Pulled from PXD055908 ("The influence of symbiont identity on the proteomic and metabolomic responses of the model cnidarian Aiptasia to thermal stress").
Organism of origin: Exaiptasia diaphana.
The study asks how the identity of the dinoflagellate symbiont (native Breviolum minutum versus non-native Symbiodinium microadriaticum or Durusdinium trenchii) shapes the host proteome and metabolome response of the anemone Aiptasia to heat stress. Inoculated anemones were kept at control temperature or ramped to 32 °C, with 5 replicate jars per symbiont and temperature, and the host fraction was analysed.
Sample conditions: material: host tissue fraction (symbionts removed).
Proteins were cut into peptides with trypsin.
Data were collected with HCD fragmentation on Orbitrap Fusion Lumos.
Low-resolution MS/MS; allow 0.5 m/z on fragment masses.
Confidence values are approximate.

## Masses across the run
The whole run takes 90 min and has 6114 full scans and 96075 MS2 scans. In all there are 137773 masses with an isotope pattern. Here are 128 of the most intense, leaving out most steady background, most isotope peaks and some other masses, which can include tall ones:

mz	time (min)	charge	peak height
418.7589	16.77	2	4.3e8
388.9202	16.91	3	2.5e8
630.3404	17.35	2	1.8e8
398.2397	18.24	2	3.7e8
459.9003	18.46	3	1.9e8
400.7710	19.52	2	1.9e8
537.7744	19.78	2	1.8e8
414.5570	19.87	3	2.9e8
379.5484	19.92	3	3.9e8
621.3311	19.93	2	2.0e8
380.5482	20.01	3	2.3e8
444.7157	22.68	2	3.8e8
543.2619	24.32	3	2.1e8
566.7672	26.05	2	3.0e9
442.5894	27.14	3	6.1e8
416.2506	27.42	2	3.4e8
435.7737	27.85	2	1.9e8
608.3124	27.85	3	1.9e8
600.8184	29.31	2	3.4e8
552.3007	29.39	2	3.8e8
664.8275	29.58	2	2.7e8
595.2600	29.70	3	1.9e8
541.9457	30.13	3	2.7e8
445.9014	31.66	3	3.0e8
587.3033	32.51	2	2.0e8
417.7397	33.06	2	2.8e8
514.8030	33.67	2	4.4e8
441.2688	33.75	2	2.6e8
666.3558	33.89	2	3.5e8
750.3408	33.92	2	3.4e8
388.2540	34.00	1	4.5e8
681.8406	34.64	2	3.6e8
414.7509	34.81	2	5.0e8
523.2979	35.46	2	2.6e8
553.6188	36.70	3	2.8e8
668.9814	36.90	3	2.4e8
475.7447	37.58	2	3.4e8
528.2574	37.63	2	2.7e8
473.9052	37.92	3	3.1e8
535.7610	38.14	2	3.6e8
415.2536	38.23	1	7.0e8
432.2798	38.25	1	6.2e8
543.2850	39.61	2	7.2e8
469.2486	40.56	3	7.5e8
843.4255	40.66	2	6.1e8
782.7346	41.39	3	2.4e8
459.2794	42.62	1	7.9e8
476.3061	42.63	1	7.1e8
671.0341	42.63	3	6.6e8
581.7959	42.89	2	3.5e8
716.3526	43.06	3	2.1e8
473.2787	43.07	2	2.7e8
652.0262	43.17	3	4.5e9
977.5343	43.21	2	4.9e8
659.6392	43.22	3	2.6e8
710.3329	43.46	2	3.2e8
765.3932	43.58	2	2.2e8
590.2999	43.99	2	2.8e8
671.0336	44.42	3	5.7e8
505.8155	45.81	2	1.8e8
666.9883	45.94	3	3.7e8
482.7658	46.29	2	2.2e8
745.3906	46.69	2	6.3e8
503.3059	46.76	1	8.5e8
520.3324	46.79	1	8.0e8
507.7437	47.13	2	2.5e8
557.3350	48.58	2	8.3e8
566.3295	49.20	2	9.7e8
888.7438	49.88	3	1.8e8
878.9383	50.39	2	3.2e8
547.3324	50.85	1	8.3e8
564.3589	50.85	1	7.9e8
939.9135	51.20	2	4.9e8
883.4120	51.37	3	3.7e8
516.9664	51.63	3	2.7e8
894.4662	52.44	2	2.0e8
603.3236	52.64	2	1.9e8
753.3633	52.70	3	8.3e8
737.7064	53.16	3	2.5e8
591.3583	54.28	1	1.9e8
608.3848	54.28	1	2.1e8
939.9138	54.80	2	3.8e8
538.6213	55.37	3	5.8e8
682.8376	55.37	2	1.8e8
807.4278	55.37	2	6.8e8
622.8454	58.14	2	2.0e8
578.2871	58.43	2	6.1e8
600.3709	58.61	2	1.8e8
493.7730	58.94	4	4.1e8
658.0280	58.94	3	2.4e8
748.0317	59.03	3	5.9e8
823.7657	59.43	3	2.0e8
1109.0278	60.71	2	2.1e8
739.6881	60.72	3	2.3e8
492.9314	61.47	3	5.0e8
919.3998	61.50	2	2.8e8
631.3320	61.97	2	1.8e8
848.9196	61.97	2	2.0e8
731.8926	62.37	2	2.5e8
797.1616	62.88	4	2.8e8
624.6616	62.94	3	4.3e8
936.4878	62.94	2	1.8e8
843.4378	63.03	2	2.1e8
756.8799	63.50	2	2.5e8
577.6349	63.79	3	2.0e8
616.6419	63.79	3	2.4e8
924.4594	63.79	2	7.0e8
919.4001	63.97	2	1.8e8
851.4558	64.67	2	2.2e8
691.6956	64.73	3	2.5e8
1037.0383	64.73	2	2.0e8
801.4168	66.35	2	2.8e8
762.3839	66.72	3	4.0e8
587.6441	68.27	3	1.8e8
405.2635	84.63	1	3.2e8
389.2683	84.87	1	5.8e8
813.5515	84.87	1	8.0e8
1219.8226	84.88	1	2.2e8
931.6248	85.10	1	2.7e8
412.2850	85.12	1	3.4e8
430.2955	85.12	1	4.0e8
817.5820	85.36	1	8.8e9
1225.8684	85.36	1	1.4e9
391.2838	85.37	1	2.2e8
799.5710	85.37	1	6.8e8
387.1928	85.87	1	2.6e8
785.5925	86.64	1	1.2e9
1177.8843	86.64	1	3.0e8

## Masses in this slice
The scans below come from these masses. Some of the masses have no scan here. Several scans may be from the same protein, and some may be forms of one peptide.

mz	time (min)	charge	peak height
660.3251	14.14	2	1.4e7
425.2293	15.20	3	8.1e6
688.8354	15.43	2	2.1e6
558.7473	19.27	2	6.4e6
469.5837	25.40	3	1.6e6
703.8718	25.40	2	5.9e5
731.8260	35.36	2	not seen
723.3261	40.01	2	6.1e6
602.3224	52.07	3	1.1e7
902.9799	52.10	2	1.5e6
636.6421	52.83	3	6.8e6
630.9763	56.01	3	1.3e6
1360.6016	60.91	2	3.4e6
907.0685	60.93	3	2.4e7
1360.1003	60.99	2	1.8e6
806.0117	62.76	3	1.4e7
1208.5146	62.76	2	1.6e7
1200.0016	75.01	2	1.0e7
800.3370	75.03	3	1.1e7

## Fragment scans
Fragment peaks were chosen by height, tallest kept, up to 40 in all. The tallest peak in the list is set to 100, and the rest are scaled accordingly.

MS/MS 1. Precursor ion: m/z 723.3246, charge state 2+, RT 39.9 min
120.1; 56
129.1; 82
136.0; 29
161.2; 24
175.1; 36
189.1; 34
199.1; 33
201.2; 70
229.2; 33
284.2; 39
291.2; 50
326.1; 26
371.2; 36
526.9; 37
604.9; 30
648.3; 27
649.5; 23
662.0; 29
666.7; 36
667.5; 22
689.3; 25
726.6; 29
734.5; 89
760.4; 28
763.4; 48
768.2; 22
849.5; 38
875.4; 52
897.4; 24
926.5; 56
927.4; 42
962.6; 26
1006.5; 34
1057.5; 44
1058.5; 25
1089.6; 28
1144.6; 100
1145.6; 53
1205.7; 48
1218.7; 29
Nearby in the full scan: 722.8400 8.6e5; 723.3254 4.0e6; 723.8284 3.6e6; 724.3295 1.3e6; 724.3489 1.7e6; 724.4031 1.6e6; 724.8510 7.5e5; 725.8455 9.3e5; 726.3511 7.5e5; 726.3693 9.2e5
Candidate: STISMYDEDLSGK
Confidence: 0.99
Peaks accounted for: 129.1 is y1-H2O; 136.0 is imm Y; 161.2 is a2; 189.1 is b2; 284.2 is b3-H2O; 291.2 is y3; 371.2 is b4-H2O; 648.3 is y6; 763.4 is y7; 926.5 is y8; 1057.5 is y9; 1058.5 is y9 iso1; 1144.6 is y10; 1145.6 is y10 iso1

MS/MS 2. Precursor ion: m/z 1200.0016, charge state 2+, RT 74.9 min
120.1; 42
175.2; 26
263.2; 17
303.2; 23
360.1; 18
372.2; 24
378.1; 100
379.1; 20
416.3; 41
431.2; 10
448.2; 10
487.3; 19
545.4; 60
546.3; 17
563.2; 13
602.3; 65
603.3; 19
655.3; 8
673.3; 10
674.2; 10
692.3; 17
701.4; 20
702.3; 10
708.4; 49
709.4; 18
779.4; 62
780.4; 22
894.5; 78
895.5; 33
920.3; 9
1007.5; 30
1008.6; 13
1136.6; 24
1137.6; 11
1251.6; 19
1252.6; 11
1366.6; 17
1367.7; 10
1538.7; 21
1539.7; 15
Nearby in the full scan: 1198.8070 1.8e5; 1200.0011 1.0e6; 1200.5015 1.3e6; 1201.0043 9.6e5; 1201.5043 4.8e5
Candidate: (pyro)-QIFDDVC(cam)GDDDEIDAYELQR
Confidence: 0.99
Peaks accounted for: 120.1 is imm F; 175.2 is y1; 303.2 is y2; 372.2 is b3; 416.3 is y3; 487.3 is b4; 545.4 is y4; 546.3 is y4 iso1; 602.3 is b5; 603.3 is b5 iso1; 673.3 is a6; 701.4 is b6; 702.3 is b6 iso1; 708.4 is y5; 709.4 is y5 iso1; 779.4 is y6; 780.4 is y6 iso1; 894.5 is y7; 895.5 is y7 iso1; 1007.5 is y8; 1008.6 is y8 iso1; 1136.6 is y9; 1137.6 is y9 iso1; 1251.6 is y10; 1252.6 is y10 iso1; 1366.6 is y11; 1367.7 is y11 iso1; 1538.7 is y13; 1539.7 is y13 iso1

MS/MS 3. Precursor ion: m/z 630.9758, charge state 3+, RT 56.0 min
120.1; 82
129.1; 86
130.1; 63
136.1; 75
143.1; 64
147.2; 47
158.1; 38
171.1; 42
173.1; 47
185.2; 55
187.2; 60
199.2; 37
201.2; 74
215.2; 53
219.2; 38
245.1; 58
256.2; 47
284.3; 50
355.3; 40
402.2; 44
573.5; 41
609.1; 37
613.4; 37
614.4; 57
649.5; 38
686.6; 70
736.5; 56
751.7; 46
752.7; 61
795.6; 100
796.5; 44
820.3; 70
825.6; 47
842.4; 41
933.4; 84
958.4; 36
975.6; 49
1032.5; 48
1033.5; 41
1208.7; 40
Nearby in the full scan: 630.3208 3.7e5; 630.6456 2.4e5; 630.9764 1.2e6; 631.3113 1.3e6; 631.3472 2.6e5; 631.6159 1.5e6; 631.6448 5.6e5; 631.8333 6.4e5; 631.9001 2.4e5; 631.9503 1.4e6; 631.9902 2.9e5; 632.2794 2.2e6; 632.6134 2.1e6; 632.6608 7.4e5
Candidate: STISMYDEDLSGKLGFK
Confidence: 0.90
Peaks accounted for: 120.1 is imm F; 129.1 is y1-H2O; 136.1 is imm Y; 147.2 is y1; 649.5 is y6; 686.6 is y12^2+; 736.5 is y7; 751.7 is y13^2+; 795.6 is y14^2+; 1208.7 is y11

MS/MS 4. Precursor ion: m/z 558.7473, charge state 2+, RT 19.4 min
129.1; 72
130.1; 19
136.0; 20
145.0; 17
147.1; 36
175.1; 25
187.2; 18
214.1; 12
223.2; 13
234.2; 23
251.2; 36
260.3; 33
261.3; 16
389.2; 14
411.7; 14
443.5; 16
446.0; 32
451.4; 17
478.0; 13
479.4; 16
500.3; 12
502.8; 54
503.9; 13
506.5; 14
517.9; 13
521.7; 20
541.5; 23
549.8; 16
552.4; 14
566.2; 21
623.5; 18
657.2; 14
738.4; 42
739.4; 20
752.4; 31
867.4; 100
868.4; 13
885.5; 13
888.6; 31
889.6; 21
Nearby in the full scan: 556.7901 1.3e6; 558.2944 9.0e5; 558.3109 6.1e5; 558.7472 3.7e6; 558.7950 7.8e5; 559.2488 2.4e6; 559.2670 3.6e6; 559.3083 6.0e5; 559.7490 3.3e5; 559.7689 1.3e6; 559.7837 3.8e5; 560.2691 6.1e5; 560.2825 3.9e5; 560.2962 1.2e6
Candidate: SGSM(ox)DAYELK
Confidence: 0.99
Peaks accounted for: 129.1 is y1-H2O; 136.0 is imm Y; 145.0 is b2; 147.1 is y1; 214.1 is b3-H2O; 260.3 is y2; 389.2 is y3; 443.5 is y7^2+; 549.8 is parent-H2O^2+; 552.4 is y4; 623.5 is y5; 738.4 is y6; 739.4 is y6 iso1; 885.5 is y7

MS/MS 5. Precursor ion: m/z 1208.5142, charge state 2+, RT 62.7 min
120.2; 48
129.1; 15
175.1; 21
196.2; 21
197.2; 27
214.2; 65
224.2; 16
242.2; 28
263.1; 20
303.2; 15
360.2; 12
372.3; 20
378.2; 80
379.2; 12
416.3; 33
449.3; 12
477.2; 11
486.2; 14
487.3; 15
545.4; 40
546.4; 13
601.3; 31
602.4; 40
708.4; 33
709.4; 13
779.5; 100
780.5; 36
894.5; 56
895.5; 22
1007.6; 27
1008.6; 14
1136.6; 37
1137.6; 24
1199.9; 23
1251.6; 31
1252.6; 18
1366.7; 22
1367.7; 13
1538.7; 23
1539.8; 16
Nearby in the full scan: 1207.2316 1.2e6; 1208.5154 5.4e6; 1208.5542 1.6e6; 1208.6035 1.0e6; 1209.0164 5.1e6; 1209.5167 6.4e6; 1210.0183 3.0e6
Compared with scan 2, this peptide measures about 17.03 Da heavier. The peaks in common include that scan's y5, y6, y7, y8, y9, y10, y11 and y13.
Candidate: QIFDDVC(cam)GDDDEIDAYELQR
Confidence: 0.99
Peaks accounted for: 120.2 is imm F; 175.1 is y1; 214.2 is a2; 224.2 is b2-H2O; 242.2 is b2; 303.2 is y2; 372.3 is b3-NH3; 416.3 is y3; 486.2 is b4-H2O; 487.3 is b4-NH3; 545.4 is y4; 546.4 is y4 iso1; 601.3 is b5-H2O; 602.4 is b5-NH3; 708.4 is y5; 709.4 is y5 iso1; 779.5 is y6; 780.5 is y6 iso1; 894.5 is y7; 895.5 is y7 iso1; 1007.6 is y8; 1008.6 is y8 iso1; 1136.6 is y9; 1137.6 is y9 iso1; 1251.6 is y10; 1252.6 is y10 iso1; 1366.7 is y11; 1367.7 is y11 iso1; 1538.7 is y13; 1539.8 is y13 iso1

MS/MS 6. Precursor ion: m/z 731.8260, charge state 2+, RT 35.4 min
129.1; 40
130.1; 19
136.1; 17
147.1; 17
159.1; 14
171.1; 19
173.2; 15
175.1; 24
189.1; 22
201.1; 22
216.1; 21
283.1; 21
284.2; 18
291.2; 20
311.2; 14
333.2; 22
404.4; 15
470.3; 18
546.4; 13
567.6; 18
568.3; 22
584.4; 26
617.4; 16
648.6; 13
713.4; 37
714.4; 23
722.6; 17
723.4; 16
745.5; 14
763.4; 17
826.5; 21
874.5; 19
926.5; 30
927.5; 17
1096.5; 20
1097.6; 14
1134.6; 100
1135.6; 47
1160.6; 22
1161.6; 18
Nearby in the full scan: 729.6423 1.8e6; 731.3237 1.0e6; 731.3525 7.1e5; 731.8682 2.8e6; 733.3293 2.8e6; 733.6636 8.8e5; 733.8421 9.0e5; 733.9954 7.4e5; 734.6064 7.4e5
Candidate: STISM(ox)YDEDLSGK with an M+1 precursor
Confidence: 0.99
Peaks accounted for: 129.1 is y1-H2O; 136.1 is imm Y; 147.1 is y1; 171.1 is b2-H2O; 189.1 is b2; 291.2 is y3; 404.4 is y4; 648.6 is y6; 722.6 is parent-H2O^2+; 745.5 is y7-H2O; 763.4 is y7; 926.5 is y8; 927.5 is y8 iso1; 1160.6 is y10; 1161.6 is y10 iso1

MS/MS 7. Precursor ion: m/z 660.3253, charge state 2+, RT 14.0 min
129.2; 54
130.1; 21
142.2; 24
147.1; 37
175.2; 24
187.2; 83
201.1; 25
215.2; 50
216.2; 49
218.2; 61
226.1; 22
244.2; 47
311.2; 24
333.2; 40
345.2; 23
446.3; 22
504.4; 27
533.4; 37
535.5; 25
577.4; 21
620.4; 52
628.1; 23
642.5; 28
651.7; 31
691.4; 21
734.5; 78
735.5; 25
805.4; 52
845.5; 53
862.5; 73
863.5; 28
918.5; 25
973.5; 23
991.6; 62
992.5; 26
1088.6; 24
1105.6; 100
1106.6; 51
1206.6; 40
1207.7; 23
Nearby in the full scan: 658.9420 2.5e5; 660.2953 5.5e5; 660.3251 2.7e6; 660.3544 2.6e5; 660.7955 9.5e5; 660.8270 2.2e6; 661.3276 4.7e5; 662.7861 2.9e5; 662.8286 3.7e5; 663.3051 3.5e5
Candidate: ITNEQNSSLDAK
Confidence: 0.99
Peaks accounted for: 129.2 is y1-H2O; 147.1 is y1; 187.2 is a2; 201.1 is y2-NH3; 215.2 is b2; 218.2 is y2; 311.2 is b3-H2O; 333.2 is y3; 446.3 is y4; 533.4 is y5; 620.4 is y6; 651.7 is parent-H2O^2+; 734.5 is y7; 735.5 is y7 iso1; 845.5 is y8-NH3; 862.5 is y8; 863.5 is y8 iso1; 973.5 is y9-H2O; 991.6 is y9; 992.5 is y9 iso1; 1088.6 is y10-NH3; 1105.6 is y10; 1106.6 is y10 iso1; 1206.6 is y11; 1207.7 is y11 iso1

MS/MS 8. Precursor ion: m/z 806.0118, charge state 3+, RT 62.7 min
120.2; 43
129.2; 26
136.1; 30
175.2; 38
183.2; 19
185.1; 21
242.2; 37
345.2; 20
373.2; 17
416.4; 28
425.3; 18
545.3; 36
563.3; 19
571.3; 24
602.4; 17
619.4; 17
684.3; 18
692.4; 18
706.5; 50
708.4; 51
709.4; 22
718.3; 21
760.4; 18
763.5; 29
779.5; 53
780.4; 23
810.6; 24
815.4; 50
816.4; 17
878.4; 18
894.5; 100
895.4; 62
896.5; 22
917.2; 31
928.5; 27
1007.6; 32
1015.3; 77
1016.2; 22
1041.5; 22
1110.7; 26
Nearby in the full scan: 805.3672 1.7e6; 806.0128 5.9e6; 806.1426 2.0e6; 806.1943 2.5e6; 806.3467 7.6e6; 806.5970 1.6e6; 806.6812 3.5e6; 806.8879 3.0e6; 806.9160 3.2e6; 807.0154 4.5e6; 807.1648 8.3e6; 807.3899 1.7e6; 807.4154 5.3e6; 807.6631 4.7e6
Same neutral mass as scan 5, in a different charge state and at about the same time. Shared peaks include that scan's b2, y1, y3, y4, y5, y6, y7 and y8.
Candidate: QIFDDVC(cam)GDDDEIDAYELQR
Confidence: 0.99
Peaks accounted for: 120.2 is imm F; 136.1 is imm Y; 175.2 is y1; 242.2 is b2; 416.4 is y3; 545.3 is y4; 619.4 is b5; 708.4 is y5; 709.4 is y5 iso1; 718.3 is b6; 779.5 is y6; 780.4 is y6 iso1; 810.6 is b14-H2O^2+; 878.4 is b7; 894.5 is y7; 895.4 is y7 iso1; 1007.6 is y8

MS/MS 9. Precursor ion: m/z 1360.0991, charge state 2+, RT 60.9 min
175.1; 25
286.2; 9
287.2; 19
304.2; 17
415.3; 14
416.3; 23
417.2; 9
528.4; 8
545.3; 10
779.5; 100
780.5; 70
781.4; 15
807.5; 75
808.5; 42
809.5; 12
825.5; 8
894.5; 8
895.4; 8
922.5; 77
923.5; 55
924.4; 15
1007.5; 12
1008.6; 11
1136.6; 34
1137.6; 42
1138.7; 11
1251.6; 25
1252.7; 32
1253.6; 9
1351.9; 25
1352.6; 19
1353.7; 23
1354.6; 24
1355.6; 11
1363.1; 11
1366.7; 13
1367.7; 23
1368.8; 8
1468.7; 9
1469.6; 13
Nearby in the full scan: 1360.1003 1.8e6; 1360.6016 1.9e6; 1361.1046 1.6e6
Relative to scan 5, this peptide measures about 303.17 Da heavier. Recurring here: scan 5's y1, y3, y6, y7, y8, y9, y10 and y11.
Candidate: FRQIFDDVC(cam)GDDDEIDAYELQR
Confidence: 0.99
Peaks accounted for: 175.1 is y1; 286.2 is b2-H2O or y2-NH3; 287.2 is b2-NH3; 304.2 is b2; 415.3 is b3-NH3; 416.3 is y3; 545.3 is y4 or b4; 779.5 is y6; 807.5 is b6; 808.5 is b6 iso1; 894.5 is y7; 922.5 is b7; 923.5 is b7 iso1; 1007.5 is y8; 1136.6 is y9; 1251.6 is y10; 1351.9 is parent-NH3^2+; 1353.7 is b11; 1354.6 is b11 iso1; 1366.7 is y11; 1468.7 is b12

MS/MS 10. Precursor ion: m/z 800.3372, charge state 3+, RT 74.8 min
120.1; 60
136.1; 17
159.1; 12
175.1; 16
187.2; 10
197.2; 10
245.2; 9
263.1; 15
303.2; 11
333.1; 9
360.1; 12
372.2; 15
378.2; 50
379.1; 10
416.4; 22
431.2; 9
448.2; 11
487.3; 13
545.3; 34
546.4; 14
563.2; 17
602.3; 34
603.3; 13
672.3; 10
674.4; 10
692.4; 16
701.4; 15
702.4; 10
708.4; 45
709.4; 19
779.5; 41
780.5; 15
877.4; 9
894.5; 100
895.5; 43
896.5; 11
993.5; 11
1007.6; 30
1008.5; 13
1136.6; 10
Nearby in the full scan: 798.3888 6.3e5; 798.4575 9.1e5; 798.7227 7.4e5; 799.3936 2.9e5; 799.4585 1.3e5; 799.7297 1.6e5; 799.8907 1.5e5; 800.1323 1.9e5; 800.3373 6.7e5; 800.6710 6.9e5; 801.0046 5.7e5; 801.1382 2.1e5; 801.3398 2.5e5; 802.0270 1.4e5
The same neutral mass as scan 2, at another charge and at about the same time. Recurring here: scan 2's y2, y3, y4, y5, y6, y7, y8 and y9.
Candidate: (pyro)-QIFDDVC(cam)GDDDEIDAYELQR
Confidence: 0.99
Peaks accounted for: 120.1 is imm F; 136.1 is imm Y; 175.1 is y1; 197.2 is a2; 303.2 is y2; 372.2 is b3; 416.4 is y3; 431.2 is b7^2+; 487.3 is b4; 545.3 is y4; 546.4 is y4 iso1; 602.3 is b5; 603.3 is b5 iso1; 701.4 is b6; 708.4 is y5; 709.4 is y5 iso1; 779.5 is y6; 780.5 is y6 iso1; 877.4 is y7-NH3; 894.5 is y7; 895.5 is y7 iso1; 1007.6 is y8; 1008.5 is y8 iso1; 1136.6 is y9

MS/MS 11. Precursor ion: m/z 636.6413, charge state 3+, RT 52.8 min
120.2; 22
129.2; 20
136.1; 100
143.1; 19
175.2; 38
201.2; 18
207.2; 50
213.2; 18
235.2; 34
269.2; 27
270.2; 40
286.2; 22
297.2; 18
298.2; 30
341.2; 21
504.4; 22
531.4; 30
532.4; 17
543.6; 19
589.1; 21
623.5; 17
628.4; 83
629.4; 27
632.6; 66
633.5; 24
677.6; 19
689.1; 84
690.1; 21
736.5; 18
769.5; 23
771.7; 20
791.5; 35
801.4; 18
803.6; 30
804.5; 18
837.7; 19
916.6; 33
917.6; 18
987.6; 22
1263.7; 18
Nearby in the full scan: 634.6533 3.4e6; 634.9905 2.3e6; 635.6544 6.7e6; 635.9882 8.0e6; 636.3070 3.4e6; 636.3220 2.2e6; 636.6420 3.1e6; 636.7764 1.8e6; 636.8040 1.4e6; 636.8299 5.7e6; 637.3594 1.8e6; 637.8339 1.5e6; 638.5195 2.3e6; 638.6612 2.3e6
Candidate: STISM(ox)YDEDLSGKLGFK with an M+1 precursor
Confidence: 0.30
Peaks accounted for: 120.2 is imm F; 129.2 is y1-H2O; 136.1 is imm Y; 736.5 is y7; 803.6 is y14^2+

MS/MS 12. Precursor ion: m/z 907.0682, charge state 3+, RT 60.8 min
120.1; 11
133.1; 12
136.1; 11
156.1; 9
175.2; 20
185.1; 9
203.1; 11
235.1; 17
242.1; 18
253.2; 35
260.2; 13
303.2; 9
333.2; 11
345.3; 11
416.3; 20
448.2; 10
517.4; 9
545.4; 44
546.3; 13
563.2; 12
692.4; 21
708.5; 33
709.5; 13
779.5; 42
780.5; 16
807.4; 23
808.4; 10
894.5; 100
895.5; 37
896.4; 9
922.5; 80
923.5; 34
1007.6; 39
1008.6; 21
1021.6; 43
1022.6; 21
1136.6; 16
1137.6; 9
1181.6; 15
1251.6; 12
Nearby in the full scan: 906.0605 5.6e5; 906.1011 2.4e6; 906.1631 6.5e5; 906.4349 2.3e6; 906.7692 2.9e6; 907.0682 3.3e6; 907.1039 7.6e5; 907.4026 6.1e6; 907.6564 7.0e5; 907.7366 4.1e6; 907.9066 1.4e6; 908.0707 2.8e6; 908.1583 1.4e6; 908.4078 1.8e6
Same neutral mass as scan 9, in a different charge state and at about the same time. The peaks in common include that scan's b7, y1, y3, y6, y7, y8, y9 and y10.
Candidate: FRQIFDDVC(cam)GDDDEIDAYELQR
Confidence: 0.99
Peaks accounted for: 120.1 is imm F; 136.1 is imm Y; 175.2 is y1; 303.2 is y2; 416.3 is y3; 517.4 is a4; 545.4 is y4 or b4; 692.4 is b5; 708.5 is y5; 709.5 is y5 iso1; 779.5 is y6; 780.5 is y6 iso1; 807.4 is b6; 808.4 is b6 iso1; 894.5 is y7; 895.5 is y7 iso1; 922.5 is b7; 923.5 is b7 iso1; 1007.6 is y8; 1008.6 is y8 iso1; 1021.6 is b8; 1022.6 is b8 iso1; 1136.6 is y9; 1137.6 is y9 iso1; 1181.6 is b9; 1251.6 is y10

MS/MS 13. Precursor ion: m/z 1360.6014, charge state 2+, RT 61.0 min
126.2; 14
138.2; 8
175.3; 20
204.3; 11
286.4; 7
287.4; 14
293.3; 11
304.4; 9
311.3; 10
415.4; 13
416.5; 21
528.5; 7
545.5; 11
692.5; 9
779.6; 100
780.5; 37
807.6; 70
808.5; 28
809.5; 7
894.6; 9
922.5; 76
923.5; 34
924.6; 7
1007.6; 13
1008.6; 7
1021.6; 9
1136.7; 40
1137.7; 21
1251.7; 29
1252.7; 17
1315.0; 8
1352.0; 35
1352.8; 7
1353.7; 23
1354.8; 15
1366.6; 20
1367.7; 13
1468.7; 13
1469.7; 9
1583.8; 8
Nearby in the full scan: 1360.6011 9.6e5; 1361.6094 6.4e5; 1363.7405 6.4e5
Candidate: FRQIFDDVC(cam)GDDDEIDAYELQR with an M+1 precursor
Confidence: 0.99
Peaks accounted for: 175.3 is y1; 287.4 is b2-NH3; 304.4 is b2; 415.4 is b3-NH3; 416.5 is y3; 545.5 is y4 or b4; 692.5 is b5; 779.6 is y6; 780.5 is y6 iso1; 807.6 is b6; 808.5 is b6 iso1; 894.6 is y7; 922.5 is b7; 923.5 is b7 iso1; 1007.6 is y8; 1008.6 is y8 iso1; 1021.6 is b8; 1136.7 is y9; 1137.7 is y9 iso1; 1251.7 is y10; 1252.7 is y10 iso1; 1353.7 is b11; 1354.8 is b11 iso1; 1366.6 is y11; 1367.7 is y11 iso1; 1468.7 is b12; 1469.7 is b12 iso1; 1583.8 is b13

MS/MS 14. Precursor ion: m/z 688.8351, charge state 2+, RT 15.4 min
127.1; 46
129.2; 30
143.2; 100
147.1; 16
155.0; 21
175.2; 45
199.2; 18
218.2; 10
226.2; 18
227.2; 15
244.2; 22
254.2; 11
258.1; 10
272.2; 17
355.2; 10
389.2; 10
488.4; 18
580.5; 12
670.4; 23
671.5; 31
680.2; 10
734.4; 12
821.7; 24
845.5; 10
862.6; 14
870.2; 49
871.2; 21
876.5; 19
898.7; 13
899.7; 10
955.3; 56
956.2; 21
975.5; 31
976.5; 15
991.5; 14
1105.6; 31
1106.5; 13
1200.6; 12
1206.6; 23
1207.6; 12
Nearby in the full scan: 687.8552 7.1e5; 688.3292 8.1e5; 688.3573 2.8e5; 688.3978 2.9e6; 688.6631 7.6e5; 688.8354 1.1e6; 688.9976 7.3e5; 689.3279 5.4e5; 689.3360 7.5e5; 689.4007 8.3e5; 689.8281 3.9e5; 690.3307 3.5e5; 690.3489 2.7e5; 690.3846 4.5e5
Compared with scan 7, this peptide measures about 57.02 Da heavier. Shared peaks include that scan's y1, y2, y7, y8, y9, y10 and y11. Shifted by that mass: scan 7's b2 to 272.2.
Candidate: (cam)-ITNEQNSSLDAK
Confidence: 0.75
Peaks accounted for: 129.2 is y1-H2O; 143.2 is a1; 147.1 is y1; 218.2 is y2; 244.2 is a2; 254.2 is b2-H2O; 272.2 is b2; 734.4 is y7; 845.5 is y8-NH3; 862.6 is y8; 991.5 is y9; 1105.6 is y10; 1106.5 is y10 iso1; 1206.6 is y11; 1207.6 is y11 iso1

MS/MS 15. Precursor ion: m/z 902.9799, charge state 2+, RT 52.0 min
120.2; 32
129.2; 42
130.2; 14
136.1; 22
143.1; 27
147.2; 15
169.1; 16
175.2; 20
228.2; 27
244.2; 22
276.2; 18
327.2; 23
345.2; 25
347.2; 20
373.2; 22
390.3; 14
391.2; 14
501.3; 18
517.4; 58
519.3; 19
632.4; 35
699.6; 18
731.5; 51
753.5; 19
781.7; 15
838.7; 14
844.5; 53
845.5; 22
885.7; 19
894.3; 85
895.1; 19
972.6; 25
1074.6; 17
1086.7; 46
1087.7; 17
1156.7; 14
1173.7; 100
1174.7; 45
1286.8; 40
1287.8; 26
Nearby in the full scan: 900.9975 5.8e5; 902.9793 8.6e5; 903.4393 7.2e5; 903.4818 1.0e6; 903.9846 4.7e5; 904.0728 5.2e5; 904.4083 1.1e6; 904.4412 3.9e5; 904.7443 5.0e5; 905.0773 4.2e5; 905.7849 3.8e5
Candidate: EGGFQLSNKIVDAVATR
Confidence: 0.99
Peaks accounted for: 120.2 is imm F; 169.1 is b2-H2O; 175.2 is y1; 244.2 is b3; 276.2 is y2; 347.2 is y3; 373.2 is b4-H2O; 391.2 is b4; 501.3 is b5-H2O; 517.4 is y5; 519.3 is b5; 632.4 is y6; 731.5 is y7; 781.7 is y14^2+; 838.7 is y16^2+; 844.5 is y8; 845.5 is y8 iso1; 894.3 is parent-H2O^2+; 972.6 is y9; 1074.6 is b10; 1086.7 is y10; 1087.7 is y10 iso1; 1156.7 is y11-NH3 or b11-NH3; 1173.7 is y11; 1174.7 is y11 iso1; 1286.8 is y12; 1287.8 is y12 iso1

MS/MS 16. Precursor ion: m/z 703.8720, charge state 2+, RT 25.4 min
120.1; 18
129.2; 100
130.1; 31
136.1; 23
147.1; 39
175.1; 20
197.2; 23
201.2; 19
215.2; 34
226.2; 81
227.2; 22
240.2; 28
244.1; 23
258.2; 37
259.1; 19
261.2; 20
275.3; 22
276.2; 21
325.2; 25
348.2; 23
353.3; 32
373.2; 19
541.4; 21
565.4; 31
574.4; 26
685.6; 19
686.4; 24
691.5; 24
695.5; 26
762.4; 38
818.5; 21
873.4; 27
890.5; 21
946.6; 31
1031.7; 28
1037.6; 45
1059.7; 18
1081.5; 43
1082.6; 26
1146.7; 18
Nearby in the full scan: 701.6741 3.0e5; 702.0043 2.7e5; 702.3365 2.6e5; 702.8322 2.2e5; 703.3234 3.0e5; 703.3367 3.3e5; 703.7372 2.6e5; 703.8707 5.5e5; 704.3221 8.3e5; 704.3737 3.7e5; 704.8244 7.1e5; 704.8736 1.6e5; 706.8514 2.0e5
Candidate: SALREGGFQLSNK
Confidence: 0.90
Peaks accounted for: 120.1 is imm F; 129.2 is y1-H2O; 147.1 is y1; 244.1 is a3 or y2-NH3; 261.2 is y2; 348.2 is y3; 818.5 is b8; 946.6 is b9; 1031.7 is a10; 1059.7 is b10; 1146.7 is b11

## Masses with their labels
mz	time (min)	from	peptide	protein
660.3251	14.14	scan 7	ITNEQNSSLDAK	Uncharacterized protein (A0A913X0D8)
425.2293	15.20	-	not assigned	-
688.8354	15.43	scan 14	(cam)-ITNEQNSSLDAK (uncertain)	Uncharacterized protein (A0A913X0D8), if the peptide is right
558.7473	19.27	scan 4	SGSM(ox)DAYELK	Uncharacterized protein (A0A913X0D8)
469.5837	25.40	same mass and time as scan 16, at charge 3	SALREGGFQLSNK	Uncharacterized protein (A0A913X0D8)
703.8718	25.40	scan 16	SALREGGFQLSNK	Uncharacterized protein (A0A913X0D8)
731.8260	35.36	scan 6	STISM(ox)YDEDLSGK with an M+1 precursor	Uncharacterized protein (A0A913X0D8)
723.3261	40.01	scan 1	STISMYDEDLSGK	Uncharacterized protein (A0A913X0D8)
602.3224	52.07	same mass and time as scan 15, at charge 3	EGGFQLSNKIVDAVATR	Uncharacterized protein (A0A913X0D8)
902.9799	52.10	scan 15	EGGFQLSNKIVDAVATR	Uncharacterized protein (A0A913X0D8)
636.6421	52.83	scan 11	STISM(ox)YDEDLSGKLGFK with an M+1 precursor (only a guess)	Uncharacterized protein (A0A913X0D8), if the peptide is right
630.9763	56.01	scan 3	STISMYDEDLSGKLGFK	Uncharacterized protein (A0A913X0D8)
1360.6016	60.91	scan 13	FRQIFDDVC(cam)GDDDEIDAYELQR with an M+1 precursor	Uncharacterized protein (A0A913X0D8)
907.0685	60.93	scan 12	FRQIFDDVC(cam)GDDDEIDAYELQR	Uncharacterized protein (A0A913X0D8)
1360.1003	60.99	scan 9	FRQIFDDVC(cam)GDDDEIDAYELQR	Uncharacterized protein (A0A913X0D8)
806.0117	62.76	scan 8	QIFDDVC(cam)GDDDEIDAYELQR	Uncharacterized protein (A0A913X0D8)
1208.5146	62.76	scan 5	QIFDDVC(cam)GDDDEIDAYELQR	Uncharacterized protein (A0A913X0D8)
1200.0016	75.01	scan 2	(pyro)-QIFDDVC(cam)GDDDEIDAYELQR	Uncharacterized protein (A0A913X0D8)
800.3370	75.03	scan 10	(pyro)-QIFDDVC(cam)GDDDEIDAYELQR	Uncharacterized protein (A0A913X0D8)

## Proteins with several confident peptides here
- Scans 1, 2, 3, 4, 5, 6, 7, 8, 9, 10, 12, 13, 15 and 16: 8 peptides of Uncharacterized protein (A0A913X0D8). These scans cover residues 490-523, 545-561 and 585-615 of its 665 residues. Scans 11 and 14 may belong here too.